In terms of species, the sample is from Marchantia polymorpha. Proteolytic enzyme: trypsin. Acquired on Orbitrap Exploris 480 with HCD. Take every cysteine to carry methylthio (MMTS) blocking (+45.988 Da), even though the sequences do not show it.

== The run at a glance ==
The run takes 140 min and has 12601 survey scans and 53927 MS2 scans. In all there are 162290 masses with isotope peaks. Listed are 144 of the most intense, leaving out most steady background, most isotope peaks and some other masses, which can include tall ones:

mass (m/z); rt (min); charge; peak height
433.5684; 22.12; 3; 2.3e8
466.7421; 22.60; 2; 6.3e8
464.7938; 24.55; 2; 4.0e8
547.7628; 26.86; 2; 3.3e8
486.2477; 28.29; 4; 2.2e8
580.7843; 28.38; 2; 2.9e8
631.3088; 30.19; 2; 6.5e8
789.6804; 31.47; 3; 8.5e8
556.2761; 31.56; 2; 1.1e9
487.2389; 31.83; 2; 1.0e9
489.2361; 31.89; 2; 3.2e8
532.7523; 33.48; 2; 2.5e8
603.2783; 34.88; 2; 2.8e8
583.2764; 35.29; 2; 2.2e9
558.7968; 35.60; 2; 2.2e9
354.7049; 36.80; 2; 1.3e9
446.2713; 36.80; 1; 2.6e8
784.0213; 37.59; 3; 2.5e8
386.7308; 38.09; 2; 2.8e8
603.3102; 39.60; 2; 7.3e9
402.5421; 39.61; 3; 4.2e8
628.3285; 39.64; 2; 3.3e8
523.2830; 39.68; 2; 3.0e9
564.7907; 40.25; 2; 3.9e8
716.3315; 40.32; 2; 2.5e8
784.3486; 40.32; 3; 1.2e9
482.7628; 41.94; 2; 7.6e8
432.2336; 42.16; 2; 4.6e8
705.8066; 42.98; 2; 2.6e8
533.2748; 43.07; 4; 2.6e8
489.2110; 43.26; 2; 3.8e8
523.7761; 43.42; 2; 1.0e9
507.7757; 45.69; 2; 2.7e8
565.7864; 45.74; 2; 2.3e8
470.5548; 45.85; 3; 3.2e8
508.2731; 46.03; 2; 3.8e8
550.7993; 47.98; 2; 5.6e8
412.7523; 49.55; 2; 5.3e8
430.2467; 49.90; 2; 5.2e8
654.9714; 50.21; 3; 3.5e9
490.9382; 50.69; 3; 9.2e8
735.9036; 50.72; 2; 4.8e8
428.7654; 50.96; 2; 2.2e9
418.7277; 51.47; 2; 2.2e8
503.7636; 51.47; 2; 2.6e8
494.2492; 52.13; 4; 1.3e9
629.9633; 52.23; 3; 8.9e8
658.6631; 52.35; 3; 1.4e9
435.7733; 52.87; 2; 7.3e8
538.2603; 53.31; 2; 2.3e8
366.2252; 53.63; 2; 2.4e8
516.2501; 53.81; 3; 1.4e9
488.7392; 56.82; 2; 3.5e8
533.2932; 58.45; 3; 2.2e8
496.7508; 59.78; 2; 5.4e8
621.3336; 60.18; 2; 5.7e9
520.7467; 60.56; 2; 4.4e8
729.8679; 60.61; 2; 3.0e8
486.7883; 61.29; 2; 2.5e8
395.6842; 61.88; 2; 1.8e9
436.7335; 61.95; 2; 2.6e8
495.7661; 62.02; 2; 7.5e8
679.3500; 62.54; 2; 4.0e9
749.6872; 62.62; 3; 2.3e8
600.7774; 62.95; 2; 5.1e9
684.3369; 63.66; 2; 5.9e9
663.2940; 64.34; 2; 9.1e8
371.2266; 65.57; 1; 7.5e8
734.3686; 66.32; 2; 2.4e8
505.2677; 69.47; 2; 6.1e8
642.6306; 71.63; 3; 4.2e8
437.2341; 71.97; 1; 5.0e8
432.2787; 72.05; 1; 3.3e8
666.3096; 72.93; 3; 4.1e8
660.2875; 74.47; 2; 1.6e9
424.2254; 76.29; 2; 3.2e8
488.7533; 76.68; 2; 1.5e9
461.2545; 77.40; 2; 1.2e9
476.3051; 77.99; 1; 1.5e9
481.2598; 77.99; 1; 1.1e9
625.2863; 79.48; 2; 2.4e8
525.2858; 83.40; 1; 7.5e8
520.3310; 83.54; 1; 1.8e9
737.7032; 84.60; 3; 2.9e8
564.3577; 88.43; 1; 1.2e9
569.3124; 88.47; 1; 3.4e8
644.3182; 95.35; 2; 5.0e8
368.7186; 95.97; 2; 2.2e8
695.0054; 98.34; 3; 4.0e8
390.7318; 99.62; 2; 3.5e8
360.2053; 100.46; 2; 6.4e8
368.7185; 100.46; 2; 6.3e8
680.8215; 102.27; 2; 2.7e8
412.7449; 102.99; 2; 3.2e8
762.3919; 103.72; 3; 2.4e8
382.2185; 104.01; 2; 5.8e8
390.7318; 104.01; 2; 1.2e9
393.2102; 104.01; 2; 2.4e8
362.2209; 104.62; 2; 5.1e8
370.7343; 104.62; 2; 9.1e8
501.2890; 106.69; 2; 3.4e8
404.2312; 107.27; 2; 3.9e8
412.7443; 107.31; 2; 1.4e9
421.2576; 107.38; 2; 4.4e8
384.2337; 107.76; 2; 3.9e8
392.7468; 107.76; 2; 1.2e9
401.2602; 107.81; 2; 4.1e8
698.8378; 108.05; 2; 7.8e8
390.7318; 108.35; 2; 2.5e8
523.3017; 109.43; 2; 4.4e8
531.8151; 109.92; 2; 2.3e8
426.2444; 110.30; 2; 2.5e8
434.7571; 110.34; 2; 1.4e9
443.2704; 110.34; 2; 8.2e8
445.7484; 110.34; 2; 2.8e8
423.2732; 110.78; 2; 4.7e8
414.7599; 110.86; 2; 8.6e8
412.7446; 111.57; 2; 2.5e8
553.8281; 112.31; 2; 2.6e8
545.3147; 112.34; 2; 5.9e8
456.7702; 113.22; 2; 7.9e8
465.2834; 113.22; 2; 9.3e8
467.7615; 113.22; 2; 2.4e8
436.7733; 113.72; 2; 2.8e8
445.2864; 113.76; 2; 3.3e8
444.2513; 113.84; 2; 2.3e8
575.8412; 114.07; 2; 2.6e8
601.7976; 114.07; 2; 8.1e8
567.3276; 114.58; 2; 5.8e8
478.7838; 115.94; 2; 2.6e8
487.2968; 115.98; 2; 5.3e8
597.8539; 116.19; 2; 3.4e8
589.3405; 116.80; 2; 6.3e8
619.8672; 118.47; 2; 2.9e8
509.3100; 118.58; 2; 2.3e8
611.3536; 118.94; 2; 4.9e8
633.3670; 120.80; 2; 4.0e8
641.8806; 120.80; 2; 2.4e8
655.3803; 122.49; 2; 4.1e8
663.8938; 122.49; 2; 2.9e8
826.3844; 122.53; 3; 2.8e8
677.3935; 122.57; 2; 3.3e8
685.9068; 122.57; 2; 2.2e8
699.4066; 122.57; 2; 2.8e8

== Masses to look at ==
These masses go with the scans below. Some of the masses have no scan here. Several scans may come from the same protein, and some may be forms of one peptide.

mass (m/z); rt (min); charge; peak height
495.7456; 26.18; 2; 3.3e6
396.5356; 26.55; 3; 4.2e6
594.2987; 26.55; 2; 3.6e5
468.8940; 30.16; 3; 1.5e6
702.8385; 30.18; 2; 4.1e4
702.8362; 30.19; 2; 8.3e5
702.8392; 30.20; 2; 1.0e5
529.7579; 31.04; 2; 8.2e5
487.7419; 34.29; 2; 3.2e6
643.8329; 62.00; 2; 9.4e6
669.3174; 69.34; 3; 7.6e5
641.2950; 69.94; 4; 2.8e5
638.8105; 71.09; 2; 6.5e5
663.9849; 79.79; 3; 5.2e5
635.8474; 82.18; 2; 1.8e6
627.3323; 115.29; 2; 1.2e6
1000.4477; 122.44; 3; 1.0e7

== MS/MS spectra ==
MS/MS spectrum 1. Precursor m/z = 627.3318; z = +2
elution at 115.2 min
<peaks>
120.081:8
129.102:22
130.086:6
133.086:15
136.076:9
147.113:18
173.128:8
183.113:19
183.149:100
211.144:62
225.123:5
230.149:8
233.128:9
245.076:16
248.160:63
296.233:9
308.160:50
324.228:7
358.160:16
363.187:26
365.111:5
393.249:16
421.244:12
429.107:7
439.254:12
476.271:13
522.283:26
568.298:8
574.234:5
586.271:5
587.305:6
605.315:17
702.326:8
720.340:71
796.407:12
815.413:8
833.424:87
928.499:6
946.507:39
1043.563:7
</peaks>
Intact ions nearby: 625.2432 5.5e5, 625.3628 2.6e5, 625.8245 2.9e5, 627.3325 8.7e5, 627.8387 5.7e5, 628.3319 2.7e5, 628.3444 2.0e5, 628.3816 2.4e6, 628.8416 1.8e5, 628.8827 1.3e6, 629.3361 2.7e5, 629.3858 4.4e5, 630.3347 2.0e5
Possible identities: {"(-17.03)-QVPLIDEIDTK": "confident, 99%"}
Source protein: t-SNARE coiled-coil homology domain-containing protein (AXG93_3137s1130, A0A176W4U5)
What each peak is: 183.149: internal PL-CO, 833.424: y7+, 720.340: y6+, 248.160: y2+, 211.144: internal PL, 308.160: b3+, 946.507: y8+, 363.187: y3+, 522.283: y9++, 129.102: y1-H2O+, 183.113: a2+, 147.113: y1+, 605.315: y5+, 358.160: internal IDE, 245.076: internal DE, 393.249: a4+, 476.271: y4+, 421.244: b4+, 439.254: internal PLID, 702.326: y6-H2O+, 815.413: y7-H2O+, 230.149: y2-H2O+, 568.298: internal PLIDE, 1043.563: y9+, 324.228: internal PLI, 130.086: y1-NH3+, 928.499: y8-H2O+, 587.305: y5-H2O+

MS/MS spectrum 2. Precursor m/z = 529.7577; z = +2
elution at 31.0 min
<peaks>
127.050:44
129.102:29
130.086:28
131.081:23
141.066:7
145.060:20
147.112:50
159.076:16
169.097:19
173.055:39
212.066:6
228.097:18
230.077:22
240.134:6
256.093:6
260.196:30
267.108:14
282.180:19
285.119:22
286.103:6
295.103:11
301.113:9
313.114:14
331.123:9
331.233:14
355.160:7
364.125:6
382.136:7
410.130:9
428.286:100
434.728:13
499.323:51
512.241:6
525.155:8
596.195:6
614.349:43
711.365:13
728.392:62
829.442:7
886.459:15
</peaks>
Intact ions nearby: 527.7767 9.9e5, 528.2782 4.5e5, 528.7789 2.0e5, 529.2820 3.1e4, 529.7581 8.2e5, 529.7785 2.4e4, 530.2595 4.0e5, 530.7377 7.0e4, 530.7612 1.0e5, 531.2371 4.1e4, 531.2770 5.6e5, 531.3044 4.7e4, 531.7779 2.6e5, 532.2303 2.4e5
Possible identities: {"GDGTNDAPALK": "confident, 99%"}
Source protein: Calcium-transporting ATPase (Mp_6g04050, A0AAF6BNC2)
What each peak is: 428.286: y4+, 728.392: y7+, 499.323: y5+, 147.112: y1+, 614.349: y6+, 173.055: b2+, 260.196: y2+, 129.102: y1-H2O+, 130.086: y1-NH3+, 131.081: internal GT-CO, 230.077: b3+, 145.060: a2+, 169.097: internal AP, 282.180: internal PAL, 159.076: internal GT, 886.459: y9+, 313.114: b4-H2O+, 331.233: y3+, 434.728: y9-H2O++, 711.365: y7-NH3+, 331.123: b4+, 301.113: internal NDA, 829.442: y8+, 355.160: internal DAPA, 141.066: internal GT-H2O, 212.066: b3-H2O+, 240.134: internal APA

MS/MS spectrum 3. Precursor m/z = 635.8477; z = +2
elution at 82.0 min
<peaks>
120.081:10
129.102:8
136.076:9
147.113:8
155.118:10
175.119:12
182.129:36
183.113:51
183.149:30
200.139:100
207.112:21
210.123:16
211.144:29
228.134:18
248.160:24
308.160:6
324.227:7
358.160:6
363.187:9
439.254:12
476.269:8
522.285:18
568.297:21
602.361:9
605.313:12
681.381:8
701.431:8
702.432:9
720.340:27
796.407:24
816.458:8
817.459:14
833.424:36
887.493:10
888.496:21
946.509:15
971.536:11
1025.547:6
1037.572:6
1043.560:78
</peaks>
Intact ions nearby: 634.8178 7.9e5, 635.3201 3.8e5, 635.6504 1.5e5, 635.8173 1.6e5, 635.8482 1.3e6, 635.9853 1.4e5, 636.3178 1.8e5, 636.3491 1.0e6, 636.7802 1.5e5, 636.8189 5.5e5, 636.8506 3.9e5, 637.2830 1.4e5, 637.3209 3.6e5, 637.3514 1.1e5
Relative to scan 1, this peptide measures about 17.03 Da heavier. Recurring here: scan 1's y3+, y4+, y5+, y6+, y7+, y8+, y9+ and y9++.
Possible identities: {"QVPLIDEIDTK": "confident, 99%"}
Source protein: t-SNARE coiled-coil homology domain-containing protein (AXG93_3137s1130, A0A176W4U5)
What each peak is: 200.139: a2+, 1043.560: y9+, 833.424: y7+, 183.149: internal PL-CO, 211.144: internal PL, 720.340: y6+, 248.160: y2+, 568.297: internal PLIDE, 228.134: b2+, 522.285: y9++, 210.123: b2-H2O+, 946.509: y8+, 439.254: internal PLID, 605.313: y5+, 363.187: y3+, 476.269: y4+, 129.102: y1-H2O+, 681.381: internal PLIDEI, 147.113: y1+, 324.227: internal PLI, 358.160: internal IDE, 308.160: b3-NH3+, 1025.547: y9-H2O+

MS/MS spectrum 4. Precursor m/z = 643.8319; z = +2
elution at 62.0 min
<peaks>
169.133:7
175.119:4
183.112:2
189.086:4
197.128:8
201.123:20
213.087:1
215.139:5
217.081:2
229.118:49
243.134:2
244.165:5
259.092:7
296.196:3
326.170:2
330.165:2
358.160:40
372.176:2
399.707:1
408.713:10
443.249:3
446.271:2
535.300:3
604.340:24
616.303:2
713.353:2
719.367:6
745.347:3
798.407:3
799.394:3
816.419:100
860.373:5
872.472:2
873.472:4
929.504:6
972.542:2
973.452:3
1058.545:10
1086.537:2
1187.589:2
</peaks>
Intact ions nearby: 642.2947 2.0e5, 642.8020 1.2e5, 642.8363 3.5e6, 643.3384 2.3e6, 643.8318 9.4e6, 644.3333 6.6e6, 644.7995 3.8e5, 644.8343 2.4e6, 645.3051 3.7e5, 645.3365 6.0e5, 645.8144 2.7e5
Possible identities: {"VEEIPDGTALSR": "confident, 99%"}
Source protein: t-SNARE coiled-coil homology domain-containing protein (AXG93_3137s1130, A0A176W4U5)
What each peak is: 816.419: y8+, 229.118: b2+, 358.160: b3+, 604.340: y6+, 201.123: a2+, 1058.545: y10+, 408.713: y8++, 259.092: internal EE, 929.504: y9+, 719.367: y7+, 215.139: internal EI-CO, 175.119: y1+, 799.394: y8-NH3+, 798.407: y8-H2O+, 372.176: internal EEI, 1187.589: y11+, 330.165: a3+, 326.170: internal IPD, 243.134: internal EI, 446.271: y4+, 213.087: internal PD, 399.707: y8-H2O++

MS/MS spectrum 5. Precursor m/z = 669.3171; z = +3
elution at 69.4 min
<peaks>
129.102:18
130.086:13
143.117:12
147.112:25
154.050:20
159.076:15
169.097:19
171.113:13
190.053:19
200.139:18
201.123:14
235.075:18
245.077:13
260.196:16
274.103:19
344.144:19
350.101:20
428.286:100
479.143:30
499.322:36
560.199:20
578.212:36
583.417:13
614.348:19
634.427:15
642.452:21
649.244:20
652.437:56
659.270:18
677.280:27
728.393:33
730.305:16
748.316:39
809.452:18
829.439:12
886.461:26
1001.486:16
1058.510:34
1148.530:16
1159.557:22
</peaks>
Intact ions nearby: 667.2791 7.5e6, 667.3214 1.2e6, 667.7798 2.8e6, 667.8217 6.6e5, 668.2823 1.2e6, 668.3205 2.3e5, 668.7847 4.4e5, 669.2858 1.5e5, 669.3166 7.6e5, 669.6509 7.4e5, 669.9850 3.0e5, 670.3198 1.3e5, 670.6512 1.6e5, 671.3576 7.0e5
Compared with scan 2, this peptide measures about 947.43 Da heavier. Shared peaks include scan 2's y1+, y2+, y4+, y5+, y6+, y7+, y8+ and y9+.
Possible identities: {"SM(+15.99)DEVVAVTGDGTNDAPALK": "confident, 99%"}
Source protein: Calcium-transporting ATPase (Mp_6g04050, A0AAF6BNC2)
What each peak is: 428.286: y4+, 748.316: b7+, 578.212: b5+, 499.322: y5+, 1058.510: y11+, 728.393: y7+, 479.143: b4+, 677.280: b6+, 886.461: y9+, 147.112: y1+, 1159.557: y12+, 560.199: b5-H2O+, 350.101: b3+, 614.348: y6+, 344.144: internal DEV, 274.103: internal TGD, 169.097: internal AP, 129.102: y1-H2O+, 235.075: b2+, 659.270: b6-H2O+, 260.196: y2+, 1001.486: y10+, 730.305: b7-H2O+, 159.076: internal TG, 201.123: internal VT, 171.113: internal VA, 245.077: internal DE, 130.086: y1-NH3+, 143.117: internal VA-CO, 829.439: y8+

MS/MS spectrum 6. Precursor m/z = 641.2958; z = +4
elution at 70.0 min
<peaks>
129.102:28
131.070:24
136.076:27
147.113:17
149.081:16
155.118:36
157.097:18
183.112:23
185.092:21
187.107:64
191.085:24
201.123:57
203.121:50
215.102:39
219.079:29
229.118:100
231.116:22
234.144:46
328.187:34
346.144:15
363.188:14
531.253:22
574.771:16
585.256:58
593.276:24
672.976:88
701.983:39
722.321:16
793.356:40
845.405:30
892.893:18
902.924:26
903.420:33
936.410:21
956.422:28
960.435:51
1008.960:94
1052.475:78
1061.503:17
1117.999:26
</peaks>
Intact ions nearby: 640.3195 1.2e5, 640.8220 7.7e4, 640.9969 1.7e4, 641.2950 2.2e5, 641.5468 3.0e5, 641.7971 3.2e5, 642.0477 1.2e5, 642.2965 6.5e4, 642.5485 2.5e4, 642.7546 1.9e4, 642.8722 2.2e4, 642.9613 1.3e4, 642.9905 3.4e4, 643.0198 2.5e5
Possible identities: {"IDVMSPDDTLRPEHYAETEESK": "confident, 99%"}
Source protein: t-SNARE coiled-coil homology domain-containing protein (AXG93_3137s1130, A0A176W4U5)
What each peak is: 229.118: b2+, 1008.960: y17++, 672.976: y17+++, 1052.475: y18++, 187.107: internal DV-CO, 201.123: a2+, 960.435: y16++, 203.121: internal VM-CO, 234.144: y2+, 793.356: y7+, 215.102: internal DV, 701.983: y18+++, 328.187: b3+, 903.420: y15++ M+1, 845.405: y14++, 219.079: internal MS, 129.102: y1-H2O+, 956.422: y8+, 136.076: immonium Y, 902.924: y15++, 1117.999: y19++, 593.276: y5+, 191.085: internal MS-CO, 231.116: internal VM, 185.092: internal SP, 157.097: internal SP-CO, 147.113: y1+, 722.321: y6+, 346.144: internal DVM, 363.188: y3+

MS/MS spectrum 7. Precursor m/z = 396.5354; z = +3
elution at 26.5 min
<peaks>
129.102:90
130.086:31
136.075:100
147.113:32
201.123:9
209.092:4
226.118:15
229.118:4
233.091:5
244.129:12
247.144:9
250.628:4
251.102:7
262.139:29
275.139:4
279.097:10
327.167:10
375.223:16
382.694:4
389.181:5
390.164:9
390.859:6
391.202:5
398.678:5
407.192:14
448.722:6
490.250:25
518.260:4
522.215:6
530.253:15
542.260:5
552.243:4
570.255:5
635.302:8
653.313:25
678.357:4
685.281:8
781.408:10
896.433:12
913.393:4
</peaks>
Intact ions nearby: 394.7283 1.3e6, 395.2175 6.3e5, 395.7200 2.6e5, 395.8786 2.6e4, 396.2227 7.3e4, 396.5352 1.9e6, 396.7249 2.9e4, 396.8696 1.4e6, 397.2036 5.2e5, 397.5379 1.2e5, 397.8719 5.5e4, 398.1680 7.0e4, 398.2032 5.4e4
Possible identities: {"KYDKYDLDK": "confident, 99%"}
Source protein: t-SNARE coiled-coil homology domain-containing protein (AXG93_3137s1130, A0A176W4U5)
What each peak is: 136.075: immonium Y, 129.102: y1-H2O+, 147.113: y1+, 130.086: y1-NH3+, 262.139: y2+, 653.313: y5+, 490.250: y4+, 375.223: y3+, 530.253: y8++, 407.192: b3+, 244.129: y2-H2O+, 896.433: y7+, 279.097: internal YD, 781.408: y6+, 390.164: b3-NH3+, 201.123: internal DL-CO, 635.302: y5-H2O+, 251.102: internal YD-CO, 522.215: internal DKYD, 390.859: p-NH3+++, 448.722: y7++, 570.255: internal YDKY, 389.181: b3-H2O+, 398.678: b6-NH3++, 229.118: internal DL, 382.694: y6-NH3++, 518.260: b4-NH3+, 275.139: b2-NH3+

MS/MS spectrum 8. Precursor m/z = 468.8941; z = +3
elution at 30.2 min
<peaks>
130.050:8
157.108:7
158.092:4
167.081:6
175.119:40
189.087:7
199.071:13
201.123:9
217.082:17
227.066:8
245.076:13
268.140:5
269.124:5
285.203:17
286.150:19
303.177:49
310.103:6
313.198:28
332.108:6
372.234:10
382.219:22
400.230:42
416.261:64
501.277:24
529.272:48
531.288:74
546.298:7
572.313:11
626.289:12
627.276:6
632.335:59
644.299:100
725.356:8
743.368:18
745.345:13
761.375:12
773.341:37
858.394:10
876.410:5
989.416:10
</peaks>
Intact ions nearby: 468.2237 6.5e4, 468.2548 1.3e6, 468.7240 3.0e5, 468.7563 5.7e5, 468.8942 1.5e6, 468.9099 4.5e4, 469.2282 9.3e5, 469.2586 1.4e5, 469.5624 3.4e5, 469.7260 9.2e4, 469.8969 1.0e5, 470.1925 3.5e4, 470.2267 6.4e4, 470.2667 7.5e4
Possible identities: {"RGVSEDETDIQR": "confident, 99%"}
Source protein: Calcium-transporting ATPase (Mp_6g04050, A0AAF6BNC2)
What each peak is: 644.299: b6+, 531.288: y4+, 416.261: y3+, 632.335: y5+, 303.177: y2+, 529.272: b5+, 400.230: b4+, 175.119: y1+, 773.341: b7+, 313.198: b3+, 501.277: a5+, 382.219: b4-H2O+, 286.150: y2-NH3+, 743.368: y6-H2O+, 217.082: internal SE, 285.203: a3+, 745.345: a7+, 199.071: internal SE-H2O, 245.076: internal ED, 626.289: b6-H2O+, 761.375: y6+, 858.394: y7-H2O+, 372.234: a4+, 989.416: b9+, 227.066: internal ED-H2O, 157.108: y1-H2O+, 189.087: internal SE-CO, 627.276: b6-NH3+, 332.108: internal SED, 876.410: y7+, 158.092: y1-NH3+

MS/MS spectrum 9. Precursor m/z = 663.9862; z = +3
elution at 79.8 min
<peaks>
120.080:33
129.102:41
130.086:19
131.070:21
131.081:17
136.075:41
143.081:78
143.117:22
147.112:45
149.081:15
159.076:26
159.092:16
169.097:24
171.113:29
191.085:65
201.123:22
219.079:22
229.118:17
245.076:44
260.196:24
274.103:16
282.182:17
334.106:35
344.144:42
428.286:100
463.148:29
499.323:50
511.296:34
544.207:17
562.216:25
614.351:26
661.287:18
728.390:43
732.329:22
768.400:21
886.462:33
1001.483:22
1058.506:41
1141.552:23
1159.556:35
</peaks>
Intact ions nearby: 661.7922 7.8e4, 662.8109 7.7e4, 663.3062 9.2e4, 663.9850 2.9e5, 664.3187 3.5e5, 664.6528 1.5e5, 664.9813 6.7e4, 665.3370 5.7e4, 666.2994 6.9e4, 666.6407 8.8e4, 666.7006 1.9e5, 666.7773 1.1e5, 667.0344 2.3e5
Against scan 5, this peptide measures about 15.99 Da lighter. The peaks in common include that scan's y4+, y5+, y6+, y7+, y9+, y10+, y11+ and y12+. Shifted by that mass: scan 5's b2+ to 219.079, b3+ to 334.106, b4+ to 463.148, b5+ to 562.216, b6+ to 661.287.
Possible identities: {"SMDEVVAVTGDGTNDAPALK": "confident, 99%"}
Source protein: Calcium-transporting ATPase (Mp_6g04050, A0AAF6BNC2)
What each peak is: 428.286: y4+, 191.085: a2+, 499.323: y5+, 147.112: y1+, 245.076: internal DE, 728.390: y7+, 344.144: internal DEV, 1058.506: y11+, 129.102: y1-H2O+, 1159.556: y12+, 334.106: b3+, 886.462: y9+, 171.113: internal VA, 463.148: b4+, 614.351: y6+, 159.076: internal TG, 562.216: b5+, 169.097: internal AP, 260.196: y2+, 1141.552: y12-H2O+, 143.117: internal VA-CO, 1001.483: y10+, 219.079: b2+, 201.123: internal VT, 130.086: y1-NH3+, 661.287: b6+, 282.182: internal PAL, 544.207: b5-H2O+, 229.118: internal EV, 131.081: internal TG-CO, 274.103: internal TGD

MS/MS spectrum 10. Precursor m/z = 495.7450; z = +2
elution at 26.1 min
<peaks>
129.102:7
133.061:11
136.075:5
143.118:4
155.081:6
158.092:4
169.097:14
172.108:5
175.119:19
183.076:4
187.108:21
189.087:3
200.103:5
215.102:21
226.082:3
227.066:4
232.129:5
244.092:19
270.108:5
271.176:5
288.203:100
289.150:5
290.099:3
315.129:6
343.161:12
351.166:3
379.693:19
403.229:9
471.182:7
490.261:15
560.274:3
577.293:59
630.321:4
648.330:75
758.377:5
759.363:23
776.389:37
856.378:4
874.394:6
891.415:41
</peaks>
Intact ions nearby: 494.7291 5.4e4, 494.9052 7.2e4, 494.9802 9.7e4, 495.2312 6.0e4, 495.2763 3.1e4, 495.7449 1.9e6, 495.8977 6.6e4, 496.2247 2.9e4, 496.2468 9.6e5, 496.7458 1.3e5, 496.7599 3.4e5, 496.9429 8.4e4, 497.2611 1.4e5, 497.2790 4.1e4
Possible identities: {"VDQASSDLR": "confident, 99%"}
Source protein: t-SNARE coiled-coil homology domain-containing protein (AXG93_3137s1130, A0A176W4U5)
What each peak is: 288.203: y2+, 648.330: y6+, 577.293: y5+, 891.415: y8+, 776.389: y7+, 759.363: y7-NH3+, 215.102: b2+, 187.108: a2+, 175.119: y1+, 244.092: internal DQ, 379.693: y7-H2O++, 490.261: y4+, 343.161: b3+, 403.229: y3+, 315.129: internal DQA, 874.394: y8-NH3+, 758.377: y7-H2O+, 271.176: y2-NH3+, 172.108: internal QA-CO, 289.150: y5++, 200.103: internal QA, 158.092: y1-NH3+, 630.321: y6-H2O+, 290.099: internal SSD

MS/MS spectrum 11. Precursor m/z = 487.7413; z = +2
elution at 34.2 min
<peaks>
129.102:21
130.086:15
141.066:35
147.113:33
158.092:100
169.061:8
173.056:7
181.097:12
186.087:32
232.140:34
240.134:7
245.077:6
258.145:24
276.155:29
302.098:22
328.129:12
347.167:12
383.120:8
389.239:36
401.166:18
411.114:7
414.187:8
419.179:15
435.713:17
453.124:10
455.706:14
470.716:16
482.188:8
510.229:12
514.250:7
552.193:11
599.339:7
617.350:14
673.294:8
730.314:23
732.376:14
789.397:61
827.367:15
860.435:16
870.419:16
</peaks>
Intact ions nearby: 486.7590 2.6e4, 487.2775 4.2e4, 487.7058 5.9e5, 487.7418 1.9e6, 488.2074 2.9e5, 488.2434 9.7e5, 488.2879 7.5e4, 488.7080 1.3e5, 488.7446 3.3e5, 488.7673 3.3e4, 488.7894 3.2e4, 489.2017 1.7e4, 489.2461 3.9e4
Possible identities: {"NAGDEVLEK": "confident, 99%"}
Source protein: Calcium-transporting ATPase (Mp_6g04050, A0AAF6BNC2)
What each peak is: 158.092: a2+, 789.397: y7+, 389.239: y3+, 147.113: y1+, 186.087: b2+, 276.155: y2+, 258.145: y2-H2O+, 302.098: internal GDE, 129.102: y1-H2O+, 401.166: internal GDEV, 860.435: y8+, 130.086: y1-NH3+, 732.376: y6+, 617.350: y5+, 169.061: b2-NH3+, 173.056: internal GD, 599.339: y5-H2O+, 245.077: internal DE
Likely also present: M(+15.99)PGYYDGR (2+, m/z 487.70): 232.140: y2+, 347.167: y3+, 510.229: y4+, 673.294: y5+, 730.314: y6+, 827.367: y7+

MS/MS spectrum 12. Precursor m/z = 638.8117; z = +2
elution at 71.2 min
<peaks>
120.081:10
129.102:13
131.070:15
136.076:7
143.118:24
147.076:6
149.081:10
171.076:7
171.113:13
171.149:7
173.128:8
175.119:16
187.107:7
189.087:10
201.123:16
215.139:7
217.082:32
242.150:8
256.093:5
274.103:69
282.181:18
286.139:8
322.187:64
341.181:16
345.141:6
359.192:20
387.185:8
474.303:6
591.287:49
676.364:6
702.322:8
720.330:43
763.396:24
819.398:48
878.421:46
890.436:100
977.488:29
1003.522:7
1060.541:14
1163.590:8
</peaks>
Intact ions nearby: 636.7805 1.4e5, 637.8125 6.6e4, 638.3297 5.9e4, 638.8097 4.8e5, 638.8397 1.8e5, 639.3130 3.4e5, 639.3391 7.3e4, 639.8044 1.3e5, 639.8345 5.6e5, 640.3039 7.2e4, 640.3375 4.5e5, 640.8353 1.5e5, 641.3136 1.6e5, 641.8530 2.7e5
Possible identities: {"TDGIAVEGPDFR": "confident, 99%"}
Source protein: Calcium-transporting ATPase (Mp_6g04050, A0AAF6BNC2)
What each peak is: 890.436: y8+, 274.103: b3+, 322.187: y2+, 591.287: y5+, 819.398: y7+, 720.330: y6+, 217.082: b2+, 143.118: internal GI-CO, 359.192: a4+, 175.119: y1+, 1060.541: y10+, 171.113: internal GI, 189.087: a2+, 120.081: immonium F, 242.150: internal GIA, 387.185: b4+, 702.322: y6-H2O+, 286.139: internal DGI, 1003.522: y9+, 256.093: b3-H2O+

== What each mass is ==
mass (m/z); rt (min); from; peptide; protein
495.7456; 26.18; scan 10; VDQASSDLR; t-SNARE coiled-coil homology domain-containing protein (A0A176W4U5)
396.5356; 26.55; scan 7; KYDKYDLDK; t-SNARE coiled-coil homology domain-containing protein (A0A176W4U5)
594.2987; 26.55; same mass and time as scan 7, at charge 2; KYDKYDLDK; t-SNARE coiled-coil homology domain-containing protein (A0A176W4U5)
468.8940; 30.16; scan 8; RGVSEDETDIQR; Calcium-transporting ATPase (A0AAF6BNC2)
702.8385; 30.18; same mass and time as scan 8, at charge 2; RGVSEDETDIQR; Calcium-transporting ATPase (A0AAF6BNC2)
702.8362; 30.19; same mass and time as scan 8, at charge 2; RGVSEDETDIQR; Calcium-transporting ATPase (A0AAF6BNC2)
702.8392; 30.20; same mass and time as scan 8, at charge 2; RGVSEDETDIQR; Calcium-transporting ATPase (A0AAF6BNC2)
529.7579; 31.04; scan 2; GDGTNDAPALK; Calcium-transporting ATPase (A0AAF6BNC2)
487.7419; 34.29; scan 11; NAGDEVLEK; Calcium-transporting ATPase (A0AAF6BNC2)
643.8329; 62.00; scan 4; VEEIPDGTALSR; t-SNARE coiled-coil homology domain-containing protein (A0A176W4U5)
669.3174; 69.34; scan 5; SM(+15.99)DEVVAVTGDGTNDAPALK; Calcium-transporting ATPase (A0AAF6BNC2)
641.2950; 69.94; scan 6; IDVMSPDDTLRPEHYAETEESK; t-SNARE coiled-coil homology domain-containing protein (A0A176W4U5)
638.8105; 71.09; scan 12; TDGIAVEGPDFR; Calcium-transporting ATPase (A0AAF6BNC2)
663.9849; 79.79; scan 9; SMDEVVAVTGDGTNDAPALK; Calcium-transporting ATPase (A0AAF6BNC2)
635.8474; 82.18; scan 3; QVPLIDEIDTK; t-SNARE coiled-coil homology domain-containing protein (A0A176W4U5)
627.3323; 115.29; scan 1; (-17.03)-QVPLIDEIDTK; t-SNARE coiled-coil homology domain-containing protein (A0A176W4U5)
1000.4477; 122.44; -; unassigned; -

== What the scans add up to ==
- Scans 1, 3, 4, 6, 7 and 10: 5 peptides of t-SNARE coiled-coil homology domain-containing protein (AXG93_3137s1130, A0A176W4U5). These scans cover residues 16-24, 118-129, 146-167 and 208-227 of its 407 residues.
- Scans 2, 5, 8, 9, 11 and 12: 5 peptides of Calcium-transporting ATPase (Mp_6g04050, A0AAF6BNC2). These scans cover residues 11-19, 127-138, 688-699 and 733-752 of its 1033 residues.